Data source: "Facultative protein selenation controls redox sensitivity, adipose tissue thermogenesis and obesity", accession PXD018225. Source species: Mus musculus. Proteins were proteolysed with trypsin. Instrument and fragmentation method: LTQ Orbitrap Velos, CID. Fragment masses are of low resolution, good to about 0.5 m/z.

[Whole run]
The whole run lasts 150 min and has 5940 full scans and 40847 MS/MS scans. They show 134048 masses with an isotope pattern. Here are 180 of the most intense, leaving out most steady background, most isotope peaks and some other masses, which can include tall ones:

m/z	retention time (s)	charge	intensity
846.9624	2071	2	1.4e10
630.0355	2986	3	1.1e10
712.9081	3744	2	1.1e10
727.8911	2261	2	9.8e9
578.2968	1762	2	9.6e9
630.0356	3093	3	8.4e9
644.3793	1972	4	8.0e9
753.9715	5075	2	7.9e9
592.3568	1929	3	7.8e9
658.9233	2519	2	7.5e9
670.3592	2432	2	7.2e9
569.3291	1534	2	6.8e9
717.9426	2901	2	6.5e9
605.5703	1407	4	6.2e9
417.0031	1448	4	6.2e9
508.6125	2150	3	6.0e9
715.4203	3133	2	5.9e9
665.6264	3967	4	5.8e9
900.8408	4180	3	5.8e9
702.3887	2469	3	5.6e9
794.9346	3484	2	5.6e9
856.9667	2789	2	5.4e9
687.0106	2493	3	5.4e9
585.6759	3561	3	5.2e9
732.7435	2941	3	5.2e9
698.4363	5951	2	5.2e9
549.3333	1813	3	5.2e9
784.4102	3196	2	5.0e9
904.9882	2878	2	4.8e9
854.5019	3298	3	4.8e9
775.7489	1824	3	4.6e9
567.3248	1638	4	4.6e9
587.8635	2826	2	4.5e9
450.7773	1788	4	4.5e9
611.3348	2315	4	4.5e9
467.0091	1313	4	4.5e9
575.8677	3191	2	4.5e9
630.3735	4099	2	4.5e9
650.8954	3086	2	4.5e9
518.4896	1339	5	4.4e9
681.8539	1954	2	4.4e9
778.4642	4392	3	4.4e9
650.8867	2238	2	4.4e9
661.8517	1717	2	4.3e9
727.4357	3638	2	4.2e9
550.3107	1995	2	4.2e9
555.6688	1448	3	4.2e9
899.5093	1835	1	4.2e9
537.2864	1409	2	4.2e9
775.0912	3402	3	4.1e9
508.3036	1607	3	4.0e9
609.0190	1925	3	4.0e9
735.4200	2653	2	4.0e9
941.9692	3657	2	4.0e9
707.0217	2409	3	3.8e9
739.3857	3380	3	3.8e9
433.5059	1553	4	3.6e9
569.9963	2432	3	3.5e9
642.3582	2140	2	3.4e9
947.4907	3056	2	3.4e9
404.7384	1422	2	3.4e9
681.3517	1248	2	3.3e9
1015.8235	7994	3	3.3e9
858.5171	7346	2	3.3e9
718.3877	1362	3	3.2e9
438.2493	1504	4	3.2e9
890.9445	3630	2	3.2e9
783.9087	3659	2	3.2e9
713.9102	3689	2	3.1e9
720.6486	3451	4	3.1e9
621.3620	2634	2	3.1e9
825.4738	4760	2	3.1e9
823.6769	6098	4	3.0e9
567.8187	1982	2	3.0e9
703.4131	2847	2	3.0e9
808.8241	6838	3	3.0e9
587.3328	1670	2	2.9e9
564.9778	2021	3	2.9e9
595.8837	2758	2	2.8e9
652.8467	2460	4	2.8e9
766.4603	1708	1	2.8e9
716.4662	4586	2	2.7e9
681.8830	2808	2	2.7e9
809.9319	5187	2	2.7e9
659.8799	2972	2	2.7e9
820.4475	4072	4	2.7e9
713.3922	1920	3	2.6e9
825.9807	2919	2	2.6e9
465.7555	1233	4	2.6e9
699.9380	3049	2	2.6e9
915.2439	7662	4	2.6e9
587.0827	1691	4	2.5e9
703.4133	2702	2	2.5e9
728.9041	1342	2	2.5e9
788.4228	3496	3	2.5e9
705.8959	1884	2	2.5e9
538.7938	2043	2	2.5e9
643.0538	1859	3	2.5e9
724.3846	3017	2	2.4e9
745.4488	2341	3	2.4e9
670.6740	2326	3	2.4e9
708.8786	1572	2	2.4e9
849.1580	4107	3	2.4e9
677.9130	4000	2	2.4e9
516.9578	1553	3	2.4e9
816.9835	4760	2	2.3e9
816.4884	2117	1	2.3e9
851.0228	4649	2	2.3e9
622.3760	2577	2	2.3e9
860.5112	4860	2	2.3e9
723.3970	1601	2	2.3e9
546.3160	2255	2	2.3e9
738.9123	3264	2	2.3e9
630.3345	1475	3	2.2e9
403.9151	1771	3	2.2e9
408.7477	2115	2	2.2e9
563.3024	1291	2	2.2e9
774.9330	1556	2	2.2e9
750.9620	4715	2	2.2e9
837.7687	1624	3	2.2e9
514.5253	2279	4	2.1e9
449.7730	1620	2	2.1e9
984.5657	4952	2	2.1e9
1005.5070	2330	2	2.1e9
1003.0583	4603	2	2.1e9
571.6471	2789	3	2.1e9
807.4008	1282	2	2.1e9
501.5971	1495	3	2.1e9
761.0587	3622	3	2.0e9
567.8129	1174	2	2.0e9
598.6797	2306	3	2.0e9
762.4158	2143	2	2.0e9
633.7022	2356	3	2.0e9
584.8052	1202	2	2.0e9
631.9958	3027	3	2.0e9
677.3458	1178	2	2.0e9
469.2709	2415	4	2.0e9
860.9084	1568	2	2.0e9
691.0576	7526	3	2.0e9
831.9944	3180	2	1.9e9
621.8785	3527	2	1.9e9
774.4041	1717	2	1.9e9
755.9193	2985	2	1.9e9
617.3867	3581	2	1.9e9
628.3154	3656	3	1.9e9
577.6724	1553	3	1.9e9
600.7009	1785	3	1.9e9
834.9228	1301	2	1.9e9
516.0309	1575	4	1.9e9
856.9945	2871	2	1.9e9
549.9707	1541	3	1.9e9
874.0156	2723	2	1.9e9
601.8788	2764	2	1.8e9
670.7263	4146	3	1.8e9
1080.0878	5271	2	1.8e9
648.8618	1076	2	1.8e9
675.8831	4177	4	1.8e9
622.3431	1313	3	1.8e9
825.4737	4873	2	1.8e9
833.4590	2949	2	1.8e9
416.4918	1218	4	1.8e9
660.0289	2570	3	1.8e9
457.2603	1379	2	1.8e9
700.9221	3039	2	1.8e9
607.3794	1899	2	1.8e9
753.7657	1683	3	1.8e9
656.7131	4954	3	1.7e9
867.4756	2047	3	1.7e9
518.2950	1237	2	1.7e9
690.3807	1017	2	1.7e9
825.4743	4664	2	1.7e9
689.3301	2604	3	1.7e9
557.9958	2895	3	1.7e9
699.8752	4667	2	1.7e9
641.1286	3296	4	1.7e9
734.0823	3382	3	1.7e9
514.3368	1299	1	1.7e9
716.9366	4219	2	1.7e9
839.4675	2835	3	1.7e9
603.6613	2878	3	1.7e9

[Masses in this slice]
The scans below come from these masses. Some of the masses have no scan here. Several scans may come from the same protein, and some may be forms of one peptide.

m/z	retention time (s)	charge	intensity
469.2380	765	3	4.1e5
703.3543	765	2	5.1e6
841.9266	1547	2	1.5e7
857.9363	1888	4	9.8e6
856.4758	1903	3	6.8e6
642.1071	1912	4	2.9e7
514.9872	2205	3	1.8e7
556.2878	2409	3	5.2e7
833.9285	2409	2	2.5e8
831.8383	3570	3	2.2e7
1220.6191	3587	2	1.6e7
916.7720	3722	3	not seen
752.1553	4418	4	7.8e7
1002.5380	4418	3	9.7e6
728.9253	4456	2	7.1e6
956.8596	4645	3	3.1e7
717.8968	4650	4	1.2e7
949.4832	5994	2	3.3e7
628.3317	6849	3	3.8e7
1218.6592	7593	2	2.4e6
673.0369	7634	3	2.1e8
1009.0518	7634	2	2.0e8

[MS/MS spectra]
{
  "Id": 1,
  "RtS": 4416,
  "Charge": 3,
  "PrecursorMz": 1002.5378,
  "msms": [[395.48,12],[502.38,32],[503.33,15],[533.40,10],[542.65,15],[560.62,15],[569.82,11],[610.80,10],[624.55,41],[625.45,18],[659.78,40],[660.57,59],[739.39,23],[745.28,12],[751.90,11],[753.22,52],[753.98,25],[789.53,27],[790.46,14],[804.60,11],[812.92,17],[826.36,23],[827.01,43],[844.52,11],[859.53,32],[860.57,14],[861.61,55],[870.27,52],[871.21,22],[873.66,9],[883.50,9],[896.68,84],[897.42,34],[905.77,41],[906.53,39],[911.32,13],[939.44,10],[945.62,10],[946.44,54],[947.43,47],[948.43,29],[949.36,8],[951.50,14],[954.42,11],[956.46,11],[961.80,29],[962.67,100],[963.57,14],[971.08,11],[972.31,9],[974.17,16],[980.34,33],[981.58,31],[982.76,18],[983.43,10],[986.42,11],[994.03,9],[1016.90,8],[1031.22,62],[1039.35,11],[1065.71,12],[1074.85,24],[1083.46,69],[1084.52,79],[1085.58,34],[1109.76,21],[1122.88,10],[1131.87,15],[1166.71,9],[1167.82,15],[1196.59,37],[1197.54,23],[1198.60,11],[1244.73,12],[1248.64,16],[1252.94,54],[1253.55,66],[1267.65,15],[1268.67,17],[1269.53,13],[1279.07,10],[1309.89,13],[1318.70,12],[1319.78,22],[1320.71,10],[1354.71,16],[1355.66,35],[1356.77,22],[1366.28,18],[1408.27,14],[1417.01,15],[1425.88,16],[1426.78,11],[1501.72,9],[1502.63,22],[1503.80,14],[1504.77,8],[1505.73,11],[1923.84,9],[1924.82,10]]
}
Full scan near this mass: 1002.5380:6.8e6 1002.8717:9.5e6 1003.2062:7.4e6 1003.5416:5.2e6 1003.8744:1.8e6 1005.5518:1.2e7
Candidate: [TMT6plex]-SK[TMT6plex]DSATAQAWFSAIHSNAGDLLTR
Estimated probability: 99%
Identified fragments: 896.68 b13-H2O++ | 1083.46 y10 | 1252.94 b20++ | 946.44 y9 | 753.22 b10++ | 870.27 b12++ | 905.77 b13++ | 624.55 b8++ | 659.78 b9++ | 1196.59 y11 | 897.42 y23+++ | 502.38 y4 | 859.53 y8 | 789.53 b3 | 826.36 b11++ | 1197.54 y11 13C | 1354.71 y13 | 560.62 b7++ | 1267.65 y12 | 503.33 y4 13C | 790.46 b3 13C | 860.57 y8 13C | 745.28 y7 | 395.48 b3++ | 1318.70 b9 | 844.52 y15++ | 1166.71 y22++ or b18++ | 1501.72 y14

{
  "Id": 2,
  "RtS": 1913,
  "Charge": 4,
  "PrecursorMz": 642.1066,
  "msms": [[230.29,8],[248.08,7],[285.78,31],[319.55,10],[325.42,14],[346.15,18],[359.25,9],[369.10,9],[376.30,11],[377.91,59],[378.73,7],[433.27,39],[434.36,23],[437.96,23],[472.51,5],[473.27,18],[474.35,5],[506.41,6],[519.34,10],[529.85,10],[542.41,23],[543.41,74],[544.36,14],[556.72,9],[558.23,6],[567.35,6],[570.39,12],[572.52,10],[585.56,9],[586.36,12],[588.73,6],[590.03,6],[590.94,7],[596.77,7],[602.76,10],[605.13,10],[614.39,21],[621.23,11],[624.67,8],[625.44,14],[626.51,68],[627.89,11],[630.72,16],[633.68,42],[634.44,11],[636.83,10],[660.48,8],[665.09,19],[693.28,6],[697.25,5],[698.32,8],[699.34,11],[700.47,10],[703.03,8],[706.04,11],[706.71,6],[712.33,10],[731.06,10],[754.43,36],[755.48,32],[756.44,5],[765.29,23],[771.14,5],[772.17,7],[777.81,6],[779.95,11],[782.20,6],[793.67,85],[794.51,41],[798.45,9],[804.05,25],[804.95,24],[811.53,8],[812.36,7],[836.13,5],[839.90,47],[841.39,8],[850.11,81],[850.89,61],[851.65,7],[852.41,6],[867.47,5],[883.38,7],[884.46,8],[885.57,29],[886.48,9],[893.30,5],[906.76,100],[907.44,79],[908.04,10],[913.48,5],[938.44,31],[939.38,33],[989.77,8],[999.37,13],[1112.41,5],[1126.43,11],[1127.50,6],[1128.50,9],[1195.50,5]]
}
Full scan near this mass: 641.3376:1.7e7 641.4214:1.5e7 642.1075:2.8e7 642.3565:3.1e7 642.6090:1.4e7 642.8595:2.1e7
Candidate: [TMT6plex]-ESAK[TMT6plex]PC[Nethylmaleimide]EAEGILPSHGK[TMT6plex]
Estimated probability: 99%
Identified fragments: 906.76 b12++ | 793.67 b10++ | 850.11 b11++ | 377.91 y5++ | 433.27 y2 | 754.43 y5 | 285.78 y3++ | 765.29 b9++ | 437.96 b4++ | 665.09 b7++ | 570.39 y3 | 376.30 y1 | 519.34 y8++ | 359.25 b1 | 867.47 y6

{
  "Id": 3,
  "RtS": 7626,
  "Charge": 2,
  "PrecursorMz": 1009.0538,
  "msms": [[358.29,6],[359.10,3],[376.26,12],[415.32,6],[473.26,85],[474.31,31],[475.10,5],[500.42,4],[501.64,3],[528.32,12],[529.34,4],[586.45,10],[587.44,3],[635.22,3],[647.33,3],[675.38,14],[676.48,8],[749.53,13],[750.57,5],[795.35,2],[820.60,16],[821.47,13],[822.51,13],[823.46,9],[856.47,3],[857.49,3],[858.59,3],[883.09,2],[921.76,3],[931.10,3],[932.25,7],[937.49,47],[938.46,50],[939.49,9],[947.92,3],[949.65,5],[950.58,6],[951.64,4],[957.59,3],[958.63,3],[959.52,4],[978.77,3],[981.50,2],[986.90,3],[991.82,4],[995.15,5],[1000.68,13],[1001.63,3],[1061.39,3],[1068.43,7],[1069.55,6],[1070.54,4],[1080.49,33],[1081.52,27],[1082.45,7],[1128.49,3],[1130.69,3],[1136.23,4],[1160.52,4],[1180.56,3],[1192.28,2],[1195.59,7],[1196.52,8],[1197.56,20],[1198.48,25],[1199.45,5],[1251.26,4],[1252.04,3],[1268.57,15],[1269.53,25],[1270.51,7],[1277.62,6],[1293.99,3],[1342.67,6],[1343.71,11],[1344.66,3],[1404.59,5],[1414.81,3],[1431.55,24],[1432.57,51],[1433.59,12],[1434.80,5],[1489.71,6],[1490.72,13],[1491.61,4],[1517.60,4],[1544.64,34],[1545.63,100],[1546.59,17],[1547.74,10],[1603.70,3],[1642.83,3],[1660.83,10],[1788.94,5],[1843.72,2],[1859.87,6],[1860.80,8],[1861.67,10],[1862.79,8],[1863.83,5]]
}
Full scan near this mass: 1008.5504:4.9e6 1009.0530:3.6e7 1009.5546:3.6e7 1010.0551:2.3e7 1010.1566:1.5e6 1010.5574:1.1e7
Candidate: [TMT6plex]-QGLFFDMEAYLPK[TMT6plex]
Estimated probability: 99%
Identified fragments: 473.26 y2 | 937.49 b6 | 1544.64 b11 | 1080.49 y7 | 474.31 y2 13C | 1081.52 y7 13C | 1431.55 b10 | 1197.56 b8 | 820.60 y5 | 1268.57 b9 | 675.38 b4 | 749.53 y4 | 376.26 y1 | 528.32 b3 | 586.45 y3 | 676.48 b4 13C | 1195.59 y8 | 1068.43 b7 | 415.32 b2 | 1489.71 y10 | 1342.67 y9 | 949.65 y6 | 750.57 y4 13C | 529.34 b3 13C | 500.42 a3 | 587.44 y3 13C | 647.33 a4 | 1642.83 y12-NH3 | 1180.56 b8-NH3

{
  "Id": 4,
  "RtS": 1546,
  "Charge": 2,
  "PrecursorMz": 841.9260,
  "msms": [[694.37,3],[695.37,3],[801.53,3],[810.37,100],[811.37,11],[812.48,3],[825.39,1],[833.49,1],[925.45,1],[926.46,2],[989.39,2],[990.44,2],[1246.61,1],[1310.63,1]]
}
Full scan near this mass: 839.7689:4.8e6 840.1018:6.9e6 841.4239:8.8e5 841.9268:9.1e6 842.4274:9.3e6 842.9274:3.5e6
Candidate: [TMT6plex]-GSPQAGM[Oxidation]DLSFATR
Estimated probability: 60%
Other possibilities: none of these 40%
Identified fragments: 694.37 y6 | 989.39 b8

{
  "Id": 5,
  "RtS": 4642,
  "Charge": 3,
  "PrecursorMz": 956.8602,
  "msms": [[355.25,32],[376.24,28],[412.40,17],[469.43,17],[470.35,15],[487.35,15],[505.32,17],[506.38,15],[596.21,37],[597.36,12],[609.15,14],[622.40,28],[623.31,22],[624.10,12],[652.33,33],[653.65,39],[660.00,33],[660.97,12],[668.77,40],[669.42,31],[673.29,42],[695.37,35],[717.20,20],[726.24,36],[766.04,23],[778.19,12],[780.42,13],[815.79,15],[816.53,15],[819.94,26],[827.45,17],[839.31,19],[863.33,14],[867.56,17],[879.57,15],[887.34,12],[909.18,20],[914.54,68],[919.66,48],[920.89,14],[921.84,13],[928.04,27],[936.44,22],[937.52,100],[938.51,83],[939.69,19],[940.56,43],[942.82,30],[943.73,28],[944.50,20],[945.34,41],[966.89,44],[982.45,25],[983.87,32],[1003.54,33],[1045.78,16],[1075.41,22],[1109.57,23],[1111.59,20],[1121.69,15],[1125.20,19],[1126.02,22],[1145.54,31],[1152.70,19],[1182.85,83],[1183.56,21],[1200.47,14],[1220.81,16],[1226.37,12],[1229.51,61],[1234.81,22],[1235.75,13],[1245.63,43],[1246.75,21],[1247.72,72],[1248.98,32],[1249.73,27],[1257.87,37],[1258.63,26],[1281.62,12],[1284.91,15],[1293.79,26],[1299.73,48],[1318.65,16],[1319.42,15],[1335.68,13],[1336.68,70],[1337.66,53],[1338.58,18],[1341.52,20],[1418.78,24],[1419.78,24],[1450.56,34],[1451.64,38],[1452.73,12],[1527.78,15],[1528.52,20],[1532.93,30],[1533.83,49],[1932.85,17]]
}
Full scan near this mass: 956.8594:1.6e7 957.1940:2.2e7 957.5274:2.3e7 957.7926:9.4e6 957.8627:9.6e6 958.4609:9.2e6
Candidate: [Acetyl]-AGLAGPAK[TMT6plex]PSLALNPQEDSQFEK[TMT6plex]
Estimated probability: 99%
Identified fragments: 937.52 b8 | 1182.85 b21++ | 1336.68 y9 | 1229.51 y18++ | 1337.66 y9 13C | 966.89 y15++ | 668.77 y9++ | 653.65 b12++ | 1451.64 y10 13C | 1257.87 y19++ | 1450.56 y10 | 652.33 y3 | 355.25 b4 | 1145.54 y16++ | 1532.93 b14 | 376.24 y1 | 819.94 y18+++ | 982.45 y6 | 1419.78 b13 13C | 1418.78 b13 | 1109.57 b20++ | 1234.81 b11 | 1111.59 y7 | 867.56 y5 | 469.43 b8++ | 505.32 y2 | 1318.65 y9-H2O | 487.35 y2-H2O | 1121.69 b10 | 879.57 b16++ | 815.79 b15++ | 780.42 y4 | 1235.75 b11 13C

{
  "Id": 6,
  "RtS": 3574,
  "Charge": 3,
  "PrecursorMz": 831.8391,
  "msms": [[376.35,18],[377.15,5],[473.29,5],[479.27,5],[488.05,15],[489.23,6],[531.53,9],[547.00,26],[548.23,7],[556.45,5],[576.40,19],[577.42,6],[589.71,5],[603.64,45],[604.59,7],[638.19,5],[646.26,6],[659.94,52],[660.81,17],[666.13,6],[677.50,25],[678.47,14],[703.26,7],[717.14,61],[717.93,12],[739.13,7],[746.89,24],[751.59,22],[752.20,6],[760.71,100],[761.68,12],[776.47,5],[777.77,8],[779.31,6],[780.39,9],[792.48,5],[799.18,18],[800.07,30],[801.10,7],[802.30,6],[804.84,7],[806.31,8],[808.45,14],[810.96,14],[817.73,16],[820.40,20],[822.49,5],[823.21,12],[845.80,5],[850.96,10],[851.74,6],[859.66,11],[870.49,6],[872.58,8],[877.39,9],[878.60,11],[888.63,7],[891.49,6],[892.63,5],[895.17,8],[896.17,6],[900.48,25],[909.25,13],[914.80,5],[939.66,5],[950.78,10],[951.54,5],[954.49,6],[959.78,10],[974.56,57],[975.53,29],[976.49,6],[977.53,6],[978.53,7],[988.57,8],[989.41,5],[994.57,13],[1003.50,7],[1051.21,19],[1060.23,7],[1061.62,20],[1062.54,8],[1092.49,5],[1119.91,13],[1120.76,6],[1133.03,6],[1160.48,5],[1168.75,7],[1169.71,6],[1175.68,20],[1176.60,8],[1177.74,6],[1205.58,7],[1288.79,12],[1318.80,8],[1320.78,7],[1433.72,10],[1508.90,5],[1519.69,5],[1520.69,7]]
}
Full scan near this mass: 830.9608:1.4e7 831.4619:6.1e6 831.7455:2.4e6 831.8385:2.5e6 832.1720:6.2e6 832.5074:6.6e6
Candidate: [TMT6plex]-K[TMT6plex]TQEFILNSPTVTSIK[TMT6plex]
Estimated probability: 99%
Identified fragments: 760.71 b9++ | 717.14 b8++ | 974.56 y7 | 659.94 b7++ | 603.64 b6++ | 800.07 b10-H2O++ | 975.53 y7 13C | 547.00 b5++ | 677.50 y4 | 900.48 b12-NH3++ or b12-H2O++ | 751.59 b9-H2O++ | 1061.62 y8 | 1175.68 y9 | 576.40 y3 | 376.35 y1 | 488.05 y7++ | 678.47 y4 13C | 909.25 b12++ | 994.57 b14-NH3++ or b14-H2O++ | 1288.79 y10 | 859.66 b11++ | 850.96 b11-NH3++ or b11-H2O++ | 950.78 b13-H2O++ | 959.78 b13++ | 531.53 y8++ | 1062.54 y8 13C | 1318.80 b7 | 1176.60 y9 13C | 577.42 y3 13C | 776.47 y5 | 473.29 b4++ | 377.15 y1 13C

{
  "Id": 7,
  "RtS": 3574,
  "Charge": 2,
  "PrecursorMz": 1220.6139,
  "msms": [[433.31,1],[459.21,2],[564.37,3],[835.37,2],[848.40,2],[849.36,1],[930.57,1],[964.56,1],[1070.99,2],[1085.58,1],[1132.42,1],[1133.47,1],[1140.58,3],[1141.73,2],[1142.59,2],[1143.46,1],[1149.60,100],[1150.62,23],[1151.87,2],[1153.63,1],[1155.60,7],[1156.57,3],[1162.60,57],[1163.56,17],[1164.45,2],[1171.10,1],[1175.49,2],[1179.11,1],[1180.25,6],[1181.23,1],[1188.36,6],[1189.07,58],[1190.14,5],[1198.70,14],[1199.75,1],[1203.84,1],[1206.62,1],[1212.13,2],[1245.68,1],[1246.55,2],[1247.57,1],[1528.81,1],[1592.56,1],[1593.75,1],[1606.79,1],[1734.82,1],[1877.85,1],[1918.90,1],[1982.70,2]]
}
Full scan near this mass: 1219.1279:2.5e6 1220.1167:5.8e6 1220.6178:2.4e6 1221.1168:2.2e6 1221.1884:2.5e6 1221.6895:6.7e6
Candidate: none found

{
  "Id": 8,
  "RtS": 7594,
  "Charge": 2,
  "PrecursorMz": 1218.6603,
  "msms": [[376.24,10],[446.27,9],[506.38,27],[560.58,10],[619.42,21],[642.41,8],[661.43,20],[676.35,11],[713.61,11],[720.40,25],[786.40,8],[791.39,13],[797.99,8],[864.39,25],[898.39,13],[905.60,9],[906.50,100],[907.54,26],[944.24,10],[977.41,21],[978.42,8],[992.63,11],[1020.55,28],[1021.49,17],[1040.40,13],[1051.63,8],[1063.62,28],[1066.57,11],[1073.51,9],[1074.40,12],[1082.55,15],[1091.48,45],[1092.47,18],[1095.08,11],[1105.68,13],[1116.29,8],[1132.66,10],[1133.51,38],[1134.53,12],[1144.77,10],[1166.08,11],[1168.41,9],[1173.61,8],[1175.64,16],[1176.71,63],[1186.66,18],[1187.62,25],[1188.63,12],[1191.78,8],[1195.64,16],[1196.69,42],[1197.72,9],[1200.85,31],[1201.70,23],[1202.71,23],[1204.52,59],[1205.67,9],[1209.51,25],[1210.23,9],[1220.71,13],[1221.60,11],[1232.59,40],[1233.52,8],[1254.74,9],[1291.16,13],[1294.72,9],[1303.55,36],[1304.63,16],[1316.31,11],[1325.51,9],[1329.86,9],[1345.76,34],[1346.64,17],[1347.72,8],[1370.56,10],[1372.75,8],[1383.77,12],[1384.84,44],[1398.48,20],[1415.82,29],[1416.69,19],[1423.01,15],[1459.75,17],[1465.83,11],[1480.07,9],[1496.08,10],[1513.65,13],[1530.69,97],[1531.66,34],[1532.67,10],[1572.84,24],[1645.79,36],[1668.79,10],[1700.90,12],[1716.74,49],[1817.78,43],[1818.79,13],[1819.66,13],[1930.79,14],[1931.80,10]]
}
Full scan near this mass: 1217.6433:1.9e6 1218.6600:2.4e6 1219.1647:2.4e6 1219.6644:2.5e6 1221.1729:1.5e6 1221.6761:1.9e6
Candidate: [TMT6plex]-IYLTADNLVLNLQD[Dehydrated]ESFTR
Estimated probability: 35%
Other possibilities: [TMT6plex]-IYLTADNLVLNLQDE[Dehydrated]SFTR 20%; [TMT6plex]-IYLTADNLVLNLQDES[Dehydrated]FTR 20%; [TMT6plex]-IYLTADNLVLNLQDESFT[Dehydrated]R 15%
These differ only in where the modification sits.
Identified fragments for the leading candidate: 906.50 b6 | 1530.69 y13 | 1204.52 y10 | 1716.74 y15 | 1091.48 y9 | 1817.78 y16 | 1232.59 b9 | 1133.51 b8 | 1303.55 y11 | 1645.79 y14 | 1345.76 b10 | 1531.66 y13 13C | 1020.55 b7 | 506.38 b2 | 907.54 b6 13C | 864.39 y7 | 1209.51 p-H2O++ | 720.40 b4 | 1572.84 b12 | 977.41 y8 | 619.42 b3 | 1416.69 y12 | 1092.47 y9 13C | 1021.49 b7 13C | 1346.64 b10 13C | 1459.75 b11 | 1304.63 y11 13C | 1105.68 a8 | 791.39 b5 | 1818.79 y16 13C | 1074.40 y9-NH3 | 1134.53 b8 13C | 1700.90 b13 | 1205.67 y10 13C | 1233.52 b9 13C | 978.42 y8 13C

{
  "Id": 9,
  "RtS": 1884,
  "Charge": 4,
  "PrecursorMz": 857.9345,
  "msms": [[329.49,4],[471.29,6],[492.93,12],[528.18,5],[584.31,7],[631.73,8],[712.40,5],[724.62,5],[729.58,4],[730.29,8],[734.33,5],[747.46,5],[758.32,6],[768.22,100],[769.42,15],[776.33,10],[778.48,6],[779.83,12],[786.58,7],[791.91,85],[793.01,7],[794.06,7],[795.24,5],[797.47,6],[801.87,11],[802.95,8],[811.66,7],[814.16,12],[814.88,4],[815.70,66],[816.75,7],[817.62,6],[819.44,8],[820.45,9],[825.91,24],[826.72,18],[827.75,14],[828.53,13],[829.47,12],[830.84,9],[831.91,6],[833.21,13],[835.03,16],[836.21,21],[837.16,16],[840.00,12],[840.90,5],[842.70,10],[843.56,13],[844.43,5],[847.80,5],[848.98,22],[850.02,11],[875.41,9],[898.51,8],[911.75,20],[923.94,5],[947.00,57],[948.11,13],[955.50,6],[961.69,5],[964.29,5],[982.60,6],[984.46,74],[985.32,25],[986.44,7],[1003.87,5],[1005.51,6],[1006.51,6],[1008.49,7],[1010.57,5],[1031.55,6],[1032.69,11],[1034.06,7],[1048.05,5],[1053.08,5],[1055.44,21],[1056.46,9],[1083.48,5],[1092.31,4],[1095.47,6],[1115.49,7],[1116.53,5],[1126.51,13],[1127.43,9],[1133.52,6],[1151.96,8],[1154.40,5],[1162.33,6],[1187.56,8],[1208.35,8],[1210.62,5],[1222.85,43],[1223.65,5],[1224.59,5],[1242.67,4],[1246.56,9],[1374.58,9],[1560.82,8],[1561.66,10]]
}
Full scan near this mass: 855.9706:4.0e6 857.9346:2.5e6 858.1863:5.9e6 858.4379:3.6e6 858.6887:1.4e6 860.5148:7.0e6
Candidate: [TMT6plex]-VAASPRPGAEEQ[Deamidated]AEAQAPAQLAAPEDADAGGPR
Estimated probability: 20%
Other possibilities: [TMT6plex]-VAASPRPGAEEQAEAQ[Deamidated]APAQLAAPEDADAGGPR 10%; [TMT6plex]-VAASPRPGAEEQAEAQAPAQLAAPEDADAGGPR with an M+1 precursor 5%; none of these 65%
Identified fragments for the leading candidate: 768.22 y16++ | 984.46 y10 | 947.00 b17++ | 1222.85 b23++ | 985.32 y10 13C | 1055.44 y11 | 1126.51 y12 | 492.93 y10++ | 1127.43 y12 13C | 1056.46 y11 13C | 1151.96 b21++ | 811.66 b6 | 758.32 y8 | 471.29 b3 | 1031.55 b19++

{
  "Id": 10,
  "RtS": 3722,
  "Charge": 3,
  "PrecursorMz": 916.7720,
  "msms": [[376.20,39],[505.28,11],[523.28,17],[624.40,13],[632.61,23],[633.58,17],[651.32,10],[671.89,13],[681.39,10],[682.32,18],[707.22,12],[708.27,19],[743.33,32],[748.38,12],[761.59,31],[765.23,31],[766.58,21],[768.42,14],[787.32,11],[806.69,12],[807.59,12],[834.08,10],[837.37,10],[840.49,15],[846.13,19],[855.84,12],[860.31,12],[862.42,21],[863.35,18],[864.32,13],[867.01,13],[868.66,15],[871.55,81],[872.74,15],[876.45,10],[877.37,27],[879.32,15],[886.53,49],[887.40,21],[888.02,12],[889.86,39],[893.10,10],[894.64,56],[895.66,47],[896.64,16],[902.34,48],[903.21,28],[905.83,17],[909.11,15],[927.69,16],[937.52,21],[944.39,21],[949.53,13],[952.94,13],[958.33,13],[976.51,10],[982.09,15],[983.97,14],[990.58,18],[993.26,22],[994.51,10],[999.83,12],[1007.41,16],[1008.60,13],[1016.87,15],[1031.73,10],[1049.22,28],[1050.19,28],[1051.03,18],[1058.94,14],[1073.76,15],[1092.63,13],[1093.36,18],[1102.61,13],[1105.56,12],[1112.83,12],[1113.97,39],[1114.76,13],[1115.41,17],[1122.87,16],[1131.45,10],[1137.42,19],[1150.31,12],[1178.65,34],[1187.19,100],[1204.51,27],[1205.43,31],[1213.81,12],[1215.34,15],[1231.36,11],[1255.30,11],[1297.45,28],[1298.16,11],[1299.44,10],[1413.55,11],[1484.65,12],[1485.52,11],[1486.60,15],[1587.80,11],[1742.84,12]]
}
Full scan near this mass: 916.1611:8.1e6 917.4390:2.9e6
Candidate: C[Nethylmaleimide]RPSLPSESMEAAQELENQM[Oxidation]K[TMT6plex]
Estimated probability: 99%
Identified fragments: 1187.19 b20++ | 871.55 b15++ | 894.64 y5 | 1113.97 b19++ | 376.20 y1 | 743.33 b13++ | 765.23 y4 | 877.37 y13++ or y5-NH3 | 682.32 b5 | 523.28 y2 | 1007.41 y6 | 768.42 y11++ | 671.89 b11++ | 1008.60 y6 13C | 707.22 b12++ | 1484.65 b13 | 505.28 y2-H2O | 1485.52 b13 13C | 1413.55 b12 | 651.32 y3 | 834.08 y12++

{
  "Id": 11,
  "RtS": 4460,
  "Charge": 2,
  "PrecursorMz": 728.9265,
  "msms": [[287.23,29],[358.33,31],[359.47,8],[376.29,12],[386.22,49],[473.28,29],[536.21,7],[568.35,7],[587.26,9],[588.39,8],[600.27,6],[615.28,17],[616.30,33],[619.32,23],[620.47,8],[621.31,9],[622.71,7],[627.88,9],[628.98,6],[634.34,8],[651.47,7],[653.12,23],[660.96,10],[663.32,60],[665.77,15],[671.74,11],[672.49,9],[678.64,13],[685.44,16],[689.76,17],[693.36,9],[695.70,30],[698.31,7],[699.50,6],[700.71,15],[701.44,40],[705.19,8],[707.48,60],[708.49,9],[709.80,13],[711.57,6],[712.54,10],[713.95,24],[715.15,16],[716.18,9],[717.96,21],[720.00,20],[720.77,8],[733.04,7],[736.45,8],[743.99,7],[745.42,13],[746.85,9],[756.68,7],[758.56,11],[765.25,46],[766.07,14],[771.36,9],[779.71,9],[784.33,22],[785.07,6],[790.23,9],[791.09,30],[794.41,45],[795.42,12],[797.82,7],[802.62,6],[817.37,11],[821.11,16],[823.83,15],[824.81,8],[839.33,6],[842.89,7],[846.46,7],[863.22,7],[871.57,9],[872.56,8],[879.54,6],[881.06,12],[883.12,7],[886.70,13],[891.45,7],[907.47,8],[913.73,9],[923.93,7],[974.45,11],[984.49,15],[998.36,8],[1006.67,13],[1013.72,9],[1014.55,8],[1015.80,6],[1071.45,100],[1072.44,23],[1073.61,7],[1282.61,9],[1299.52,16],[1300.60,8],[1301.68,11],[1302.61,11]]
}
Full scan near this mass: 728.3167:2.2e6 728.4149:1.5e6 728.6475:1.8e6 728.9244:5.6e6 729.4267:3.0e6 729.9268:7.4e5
Candidate: [TMT6plex]-GVPPVDIVFER
Estimated probability: 98%
Identified fragments: 1071.45 y9 | 663.32 y5 | 386.22 b2 | 794.41 b6 | 358.33 a2 | 287.23 b1 | 1072.44 y9 13C | 720.00 p-H2O++ | 1006.67 b8 | 795.42 b6 13C | 974.45 y8 | 1282.61 b10 | 907.47 b7 | 651.47 a5 | 536.21 y9++ | 879.54 a7

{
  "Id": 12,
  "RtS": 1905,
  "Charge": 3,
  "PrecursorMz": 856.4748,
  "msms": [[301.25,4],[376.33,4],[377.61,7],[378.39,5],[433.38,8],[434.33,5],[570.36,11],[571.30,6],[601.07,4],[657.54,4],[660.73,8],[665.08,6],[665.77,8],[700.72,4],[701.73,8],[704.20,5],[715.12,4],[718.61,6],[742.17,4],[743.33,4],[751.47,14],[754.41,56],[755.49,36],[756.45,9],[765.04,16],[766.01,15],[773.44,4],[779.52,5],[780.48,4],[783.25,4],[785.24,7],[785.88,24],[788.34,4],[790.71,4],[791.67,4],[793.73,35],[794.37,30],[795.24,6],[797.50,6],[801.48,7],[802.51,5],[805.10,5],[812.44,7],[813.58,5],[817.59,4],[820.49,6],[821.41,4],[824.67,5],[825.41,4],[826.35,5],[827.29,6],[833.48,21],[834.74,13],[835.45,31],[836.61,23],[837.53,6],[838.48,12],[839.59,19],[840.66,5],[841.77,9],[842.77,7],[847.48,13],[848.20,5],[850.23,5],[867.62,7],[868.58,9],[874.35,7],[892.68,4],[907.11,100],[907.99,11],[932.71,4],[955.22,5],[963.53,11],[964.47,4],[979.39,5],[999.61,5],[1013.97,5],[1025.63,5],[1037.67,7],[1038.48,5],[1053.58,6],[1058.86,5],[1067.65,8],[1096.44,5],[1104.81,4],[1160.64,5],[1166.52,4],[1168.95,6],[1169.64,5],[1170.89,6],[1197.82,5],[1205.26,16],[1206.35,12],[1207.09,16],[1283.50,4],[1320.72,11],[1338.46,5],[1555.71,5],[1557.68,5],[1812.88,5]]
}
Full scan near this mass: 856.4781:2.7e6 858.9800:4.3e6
Candidate: [TMT6plex]-ESAK[TMT6plex]PC[Nethylmaleimide]EAEGILPSHGK[TMT6plex] with an M+2 precursor
Estimated probability: 99%
Identified fragments: 754.41 y5 | 793.73 b10++ | 765.04 b9++ | 570.36 y3 | 963.53 y7-NH3 | 841.77 b11-NH3++ | 701.73 y15-H2O+++ or y15-NH3+++ | 433.38 y2 | 867.62 y6 | 1037.67 y8 | 955.22 b13++ | 1038.48 y8 13C | 657.54 y4 | 964.47 y7-NH3 13C | 376.33 y1

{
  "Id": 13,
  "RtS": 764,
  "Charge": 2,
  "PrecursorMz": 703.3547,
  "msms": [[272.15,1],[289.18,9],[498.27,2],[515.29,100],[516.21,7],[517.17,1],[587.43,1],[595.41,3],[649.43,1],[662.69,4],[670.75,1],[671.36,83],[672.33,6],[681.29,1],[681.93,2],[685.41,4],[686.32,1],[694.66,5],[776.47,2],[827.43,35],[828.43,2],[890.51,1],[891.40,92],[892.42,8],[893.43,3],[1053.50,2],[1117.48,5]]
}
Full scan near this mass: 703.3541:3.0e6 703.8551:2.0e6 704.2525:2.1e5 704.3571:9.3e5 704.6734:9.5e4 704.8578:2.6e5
Candidate: [TMT6plex]-NM[Oxidation]TLADPENR
Estimated probability: 90%
Identified fragments: 515.29 y4 | 891.40 b6 | 289.18 y2 | 892.42 b6 13C | 516.21 y4 13C | 1117.48 b8 | 498.27 y4-NH3 | 776.47 b5 | 272.15 y2-NH3

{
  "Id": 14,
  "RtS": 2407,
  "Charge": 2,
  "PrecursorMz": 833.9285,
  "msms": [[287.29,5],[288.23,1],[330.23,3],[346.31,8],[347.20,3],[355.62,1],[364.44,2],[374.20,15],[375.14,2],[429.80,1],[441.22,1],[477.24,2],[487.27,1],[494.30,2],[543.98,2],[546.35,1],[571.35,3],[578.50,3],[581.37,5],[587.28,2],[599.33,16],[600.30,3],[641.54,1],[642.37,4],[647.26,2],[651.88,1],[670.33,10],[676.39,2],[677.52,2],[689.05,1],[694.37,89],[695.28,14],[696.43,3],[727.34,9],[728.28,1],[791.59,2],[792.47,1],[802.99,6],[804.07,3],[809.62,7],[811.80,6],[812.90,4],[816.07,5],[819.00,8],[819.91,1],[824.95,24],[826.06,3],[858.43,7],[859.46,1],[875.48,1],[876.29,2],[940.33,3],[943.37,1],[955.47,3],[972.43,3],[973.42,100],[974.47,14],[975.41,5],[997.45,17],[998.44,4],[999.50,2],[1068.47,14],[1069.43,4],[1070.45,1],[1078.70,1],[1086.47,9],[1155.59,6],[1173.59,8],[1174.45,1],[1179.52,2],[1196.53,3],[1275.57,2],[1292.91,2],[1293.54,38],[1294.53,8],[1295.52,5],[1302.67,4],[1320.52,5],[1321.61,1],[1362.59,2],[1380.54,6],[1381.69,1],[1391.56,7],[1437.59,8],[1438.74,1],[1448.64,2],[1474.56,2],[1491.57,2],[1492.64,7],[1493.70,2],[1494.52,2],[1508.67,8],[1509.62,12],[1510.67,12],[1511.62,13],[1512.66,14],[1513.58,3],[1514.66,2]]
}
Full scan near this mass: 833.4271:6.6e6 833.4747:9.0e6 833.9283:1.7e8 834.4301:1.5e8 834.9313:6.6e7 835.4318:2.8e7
Candidate: [TMT6plex]-GSPQAGMDLSFATR
Estimated probability: 99%
Identified fragments: 973.42 b8 | 694.37 y6 | 1293.54 y12 | 824.95 p-H2O++ | 997.45 y9 | 599.33 b4 | 374.20 b2 | 1068.47 y10 | 695.28 y6 13C | 974.47 b8 13C | 670.33 b5 | 1086.47 b9 | 727.34 b6 | 1294.53 y12 13C | 346.31 a2 | 1173.59 b10 | 1391.56 b12 | 858.43 b7 | 1492.64 b13 | 1155.59 b10-H2O | 1380.54 y13 | 287.29 b1 | 1320.52 b11 | 642.37 a5 | 1302.67 b11-H2O | 998.44 y9 13C | 600.30 b4 13C | 571.35 a4 | 347.20 y3 | 940.33 y8 | 1196.53 y11 | 330.23 y3-NH3 | 955.47 b8-H2O | 477.24 y4-NH3 | 1179.52 y11-NH3 | 1493.70 b13 13C | 375.14 b2 13C | 1174.45 b10 13C | 728.28 b6 13C | 1321.61 b11 13C | 1381.69 y13 13C | 859.46 b7 13C

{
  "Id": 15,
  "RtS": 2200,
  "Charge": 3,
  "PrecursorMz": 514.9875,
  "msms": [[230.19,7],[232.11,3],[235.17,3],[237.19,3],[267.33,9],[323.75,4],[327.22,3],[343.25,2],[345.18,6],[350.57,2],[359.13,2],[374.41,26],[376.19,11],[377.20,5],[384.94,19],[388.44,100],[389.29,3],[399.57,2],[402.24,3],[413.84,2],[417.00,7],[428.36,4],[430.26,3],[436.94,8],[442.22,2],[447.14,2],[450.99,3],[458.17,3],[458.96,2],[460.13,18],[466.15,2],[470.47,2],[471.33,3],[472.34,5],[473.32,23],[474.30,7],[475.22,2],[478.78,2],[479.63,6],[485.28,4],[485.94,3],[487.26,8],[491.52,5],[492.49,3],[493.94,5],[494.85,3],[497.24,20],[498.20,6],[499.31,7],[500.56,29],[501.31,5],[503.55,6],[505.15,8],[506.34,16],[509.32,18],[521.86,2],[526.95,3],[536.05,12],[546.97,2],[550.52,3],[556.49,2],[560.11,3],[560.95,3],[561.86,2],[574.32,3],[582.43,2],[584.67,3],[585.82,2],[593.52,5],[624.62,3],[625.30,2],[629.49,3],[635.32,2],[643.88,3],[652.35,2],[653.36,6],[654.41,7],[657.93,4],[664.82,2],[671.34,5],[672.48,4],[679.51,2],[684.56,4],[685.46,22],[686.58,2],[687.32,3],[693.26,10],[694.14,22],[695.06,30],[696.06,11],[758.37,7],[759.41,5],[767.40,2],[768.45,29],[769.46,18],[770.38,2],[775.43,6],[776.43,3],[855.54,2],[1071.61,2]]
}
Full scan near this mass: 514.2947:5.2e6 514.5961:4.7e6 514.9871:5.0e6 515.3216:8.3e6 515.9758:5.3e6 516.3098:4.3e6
Candidate: [TMT6plex]-FRLEPPTPK[TMT6plex]
Estimated probability: 99%
Identified fragments: 388.44 b4++ | 768.45 y5 | 473.32 y2 | 497.24 y7-NH3++ or y7-H2O++ | 384.94 y5++ | 509.32 p-H2O+++ | 769.46 y5 13C | 536.05 b7++ | 376.19 y1 | 267.33 b2++ | 474.30 y2 13C | 775.43 b4 | 671.34 y4 | 574.32 y3 | 776.43 b4 13C

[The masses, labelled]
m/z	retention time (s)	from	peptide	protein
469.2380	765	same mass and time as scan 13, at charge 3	[TMT6plex]-NM[Oxidation]TLADPENR	Sntb1
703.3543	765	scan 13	[TMT6plex]-NM[Oxidation]TLADPENR	Sntb1
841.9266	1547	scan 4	[TMT6plex]-GSPQAGM[Oxidation]DLSFATR (uncertain)	Sntb1, if the peptide is right
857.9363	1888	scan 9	[TMT6plex]-VAASPRPGAEEQ[Deamidated]AEAQAPAQLAAPEDADAGGPR (only a guess)	Gtf3c1, if the peptide is right
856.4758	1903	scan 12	[TMT6plex]-ESAK[TMT6plex]PC[Nethylmaleimide]EAEGILPSHGK[TMT6plex] with an M+2 precursor	Ndufv3
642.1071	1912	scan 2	[TMT6plex]-ESAK[TMT6plex]PC[Nethylmaleimide]EAEGILPSHGK[TMT6plex]	Ndufv3
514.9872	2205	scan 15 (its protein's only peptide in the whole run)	[TMT6plex]-FRLEPPTPK[TMT6plex]	Pdzd8 (rests on one peptide)
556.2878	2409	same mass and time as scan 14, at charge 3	[TMT6plex]-GSPQAGMDLSFATR	Sntb1
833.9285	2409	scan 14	[TMT6plex]-GSPQAGMDLSFATR	Sntb1
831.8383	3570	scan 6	[TMT6plex]-K[TMT6plex]TQEFILNSPTVTSIK[TMT6plex]	Acox1
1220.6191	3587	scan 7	no label	-
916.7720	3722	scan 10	C[Nethylmaleimide]RPSLPSESMEAAQELENQM[Oxidation]K[TMT6plex]	Tmem120a
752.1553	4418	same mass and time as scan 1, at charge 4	[TMT6plex]-SK[TMT6plex]DSATAQAWFSAIHSNAGDLLTR	Sntb1
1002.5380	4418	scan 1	[TMT6plex]-SK[TMT6plex]DSATAQAWFSAIHSNAGDLLTR	Sntb1
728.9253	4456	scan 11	[TMT6plex]-GVPPVDIVFER	Gtf3c1
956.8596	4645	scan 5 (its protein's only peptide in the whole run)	[Acetyl]-AGLAGPAK[TMT6plex]PSLALNPQEDSQFEK[TMT6plex]	Nifk (rests on one peptide)
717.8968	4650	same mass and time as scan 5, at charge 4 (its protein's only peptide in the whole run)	[Acetyl]-AGLAGPAK[TMT6plex]PSLALNPQEDSQFEK[TMT6plex]	Nifk (rests on one peptide)
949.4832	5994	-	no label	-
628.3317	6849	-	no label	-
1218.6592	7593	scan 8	[TMT6plex]-IYLTADNLVLNLQD[Dehydrated]ESFTR (site uncertain)	Phb2
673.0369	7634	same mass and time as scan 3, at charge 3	[TMT6plex]-QGLFFDMEAYLPK[TMT6plex]	Tmem120a
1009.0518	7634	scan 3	[TMT6plex]-QGLFFDMEAYLPK[TMT6plex]	Tmem120a

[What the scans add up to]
- Scans 1, 13 and 14: 3 peptides of Beta-1-syntrophin (Sntb1, Q99L88). These scans cover residues 253-262, 279-302 and 387-400 of its 537 residues. Scan 4 may belong here too.
- Scans 3 and 10: 2 peptides of Transmembrane protein 120A (Tmem120a, Q8C1E7). These scans cover residues 68-88 and 91-103 of its 343 residues.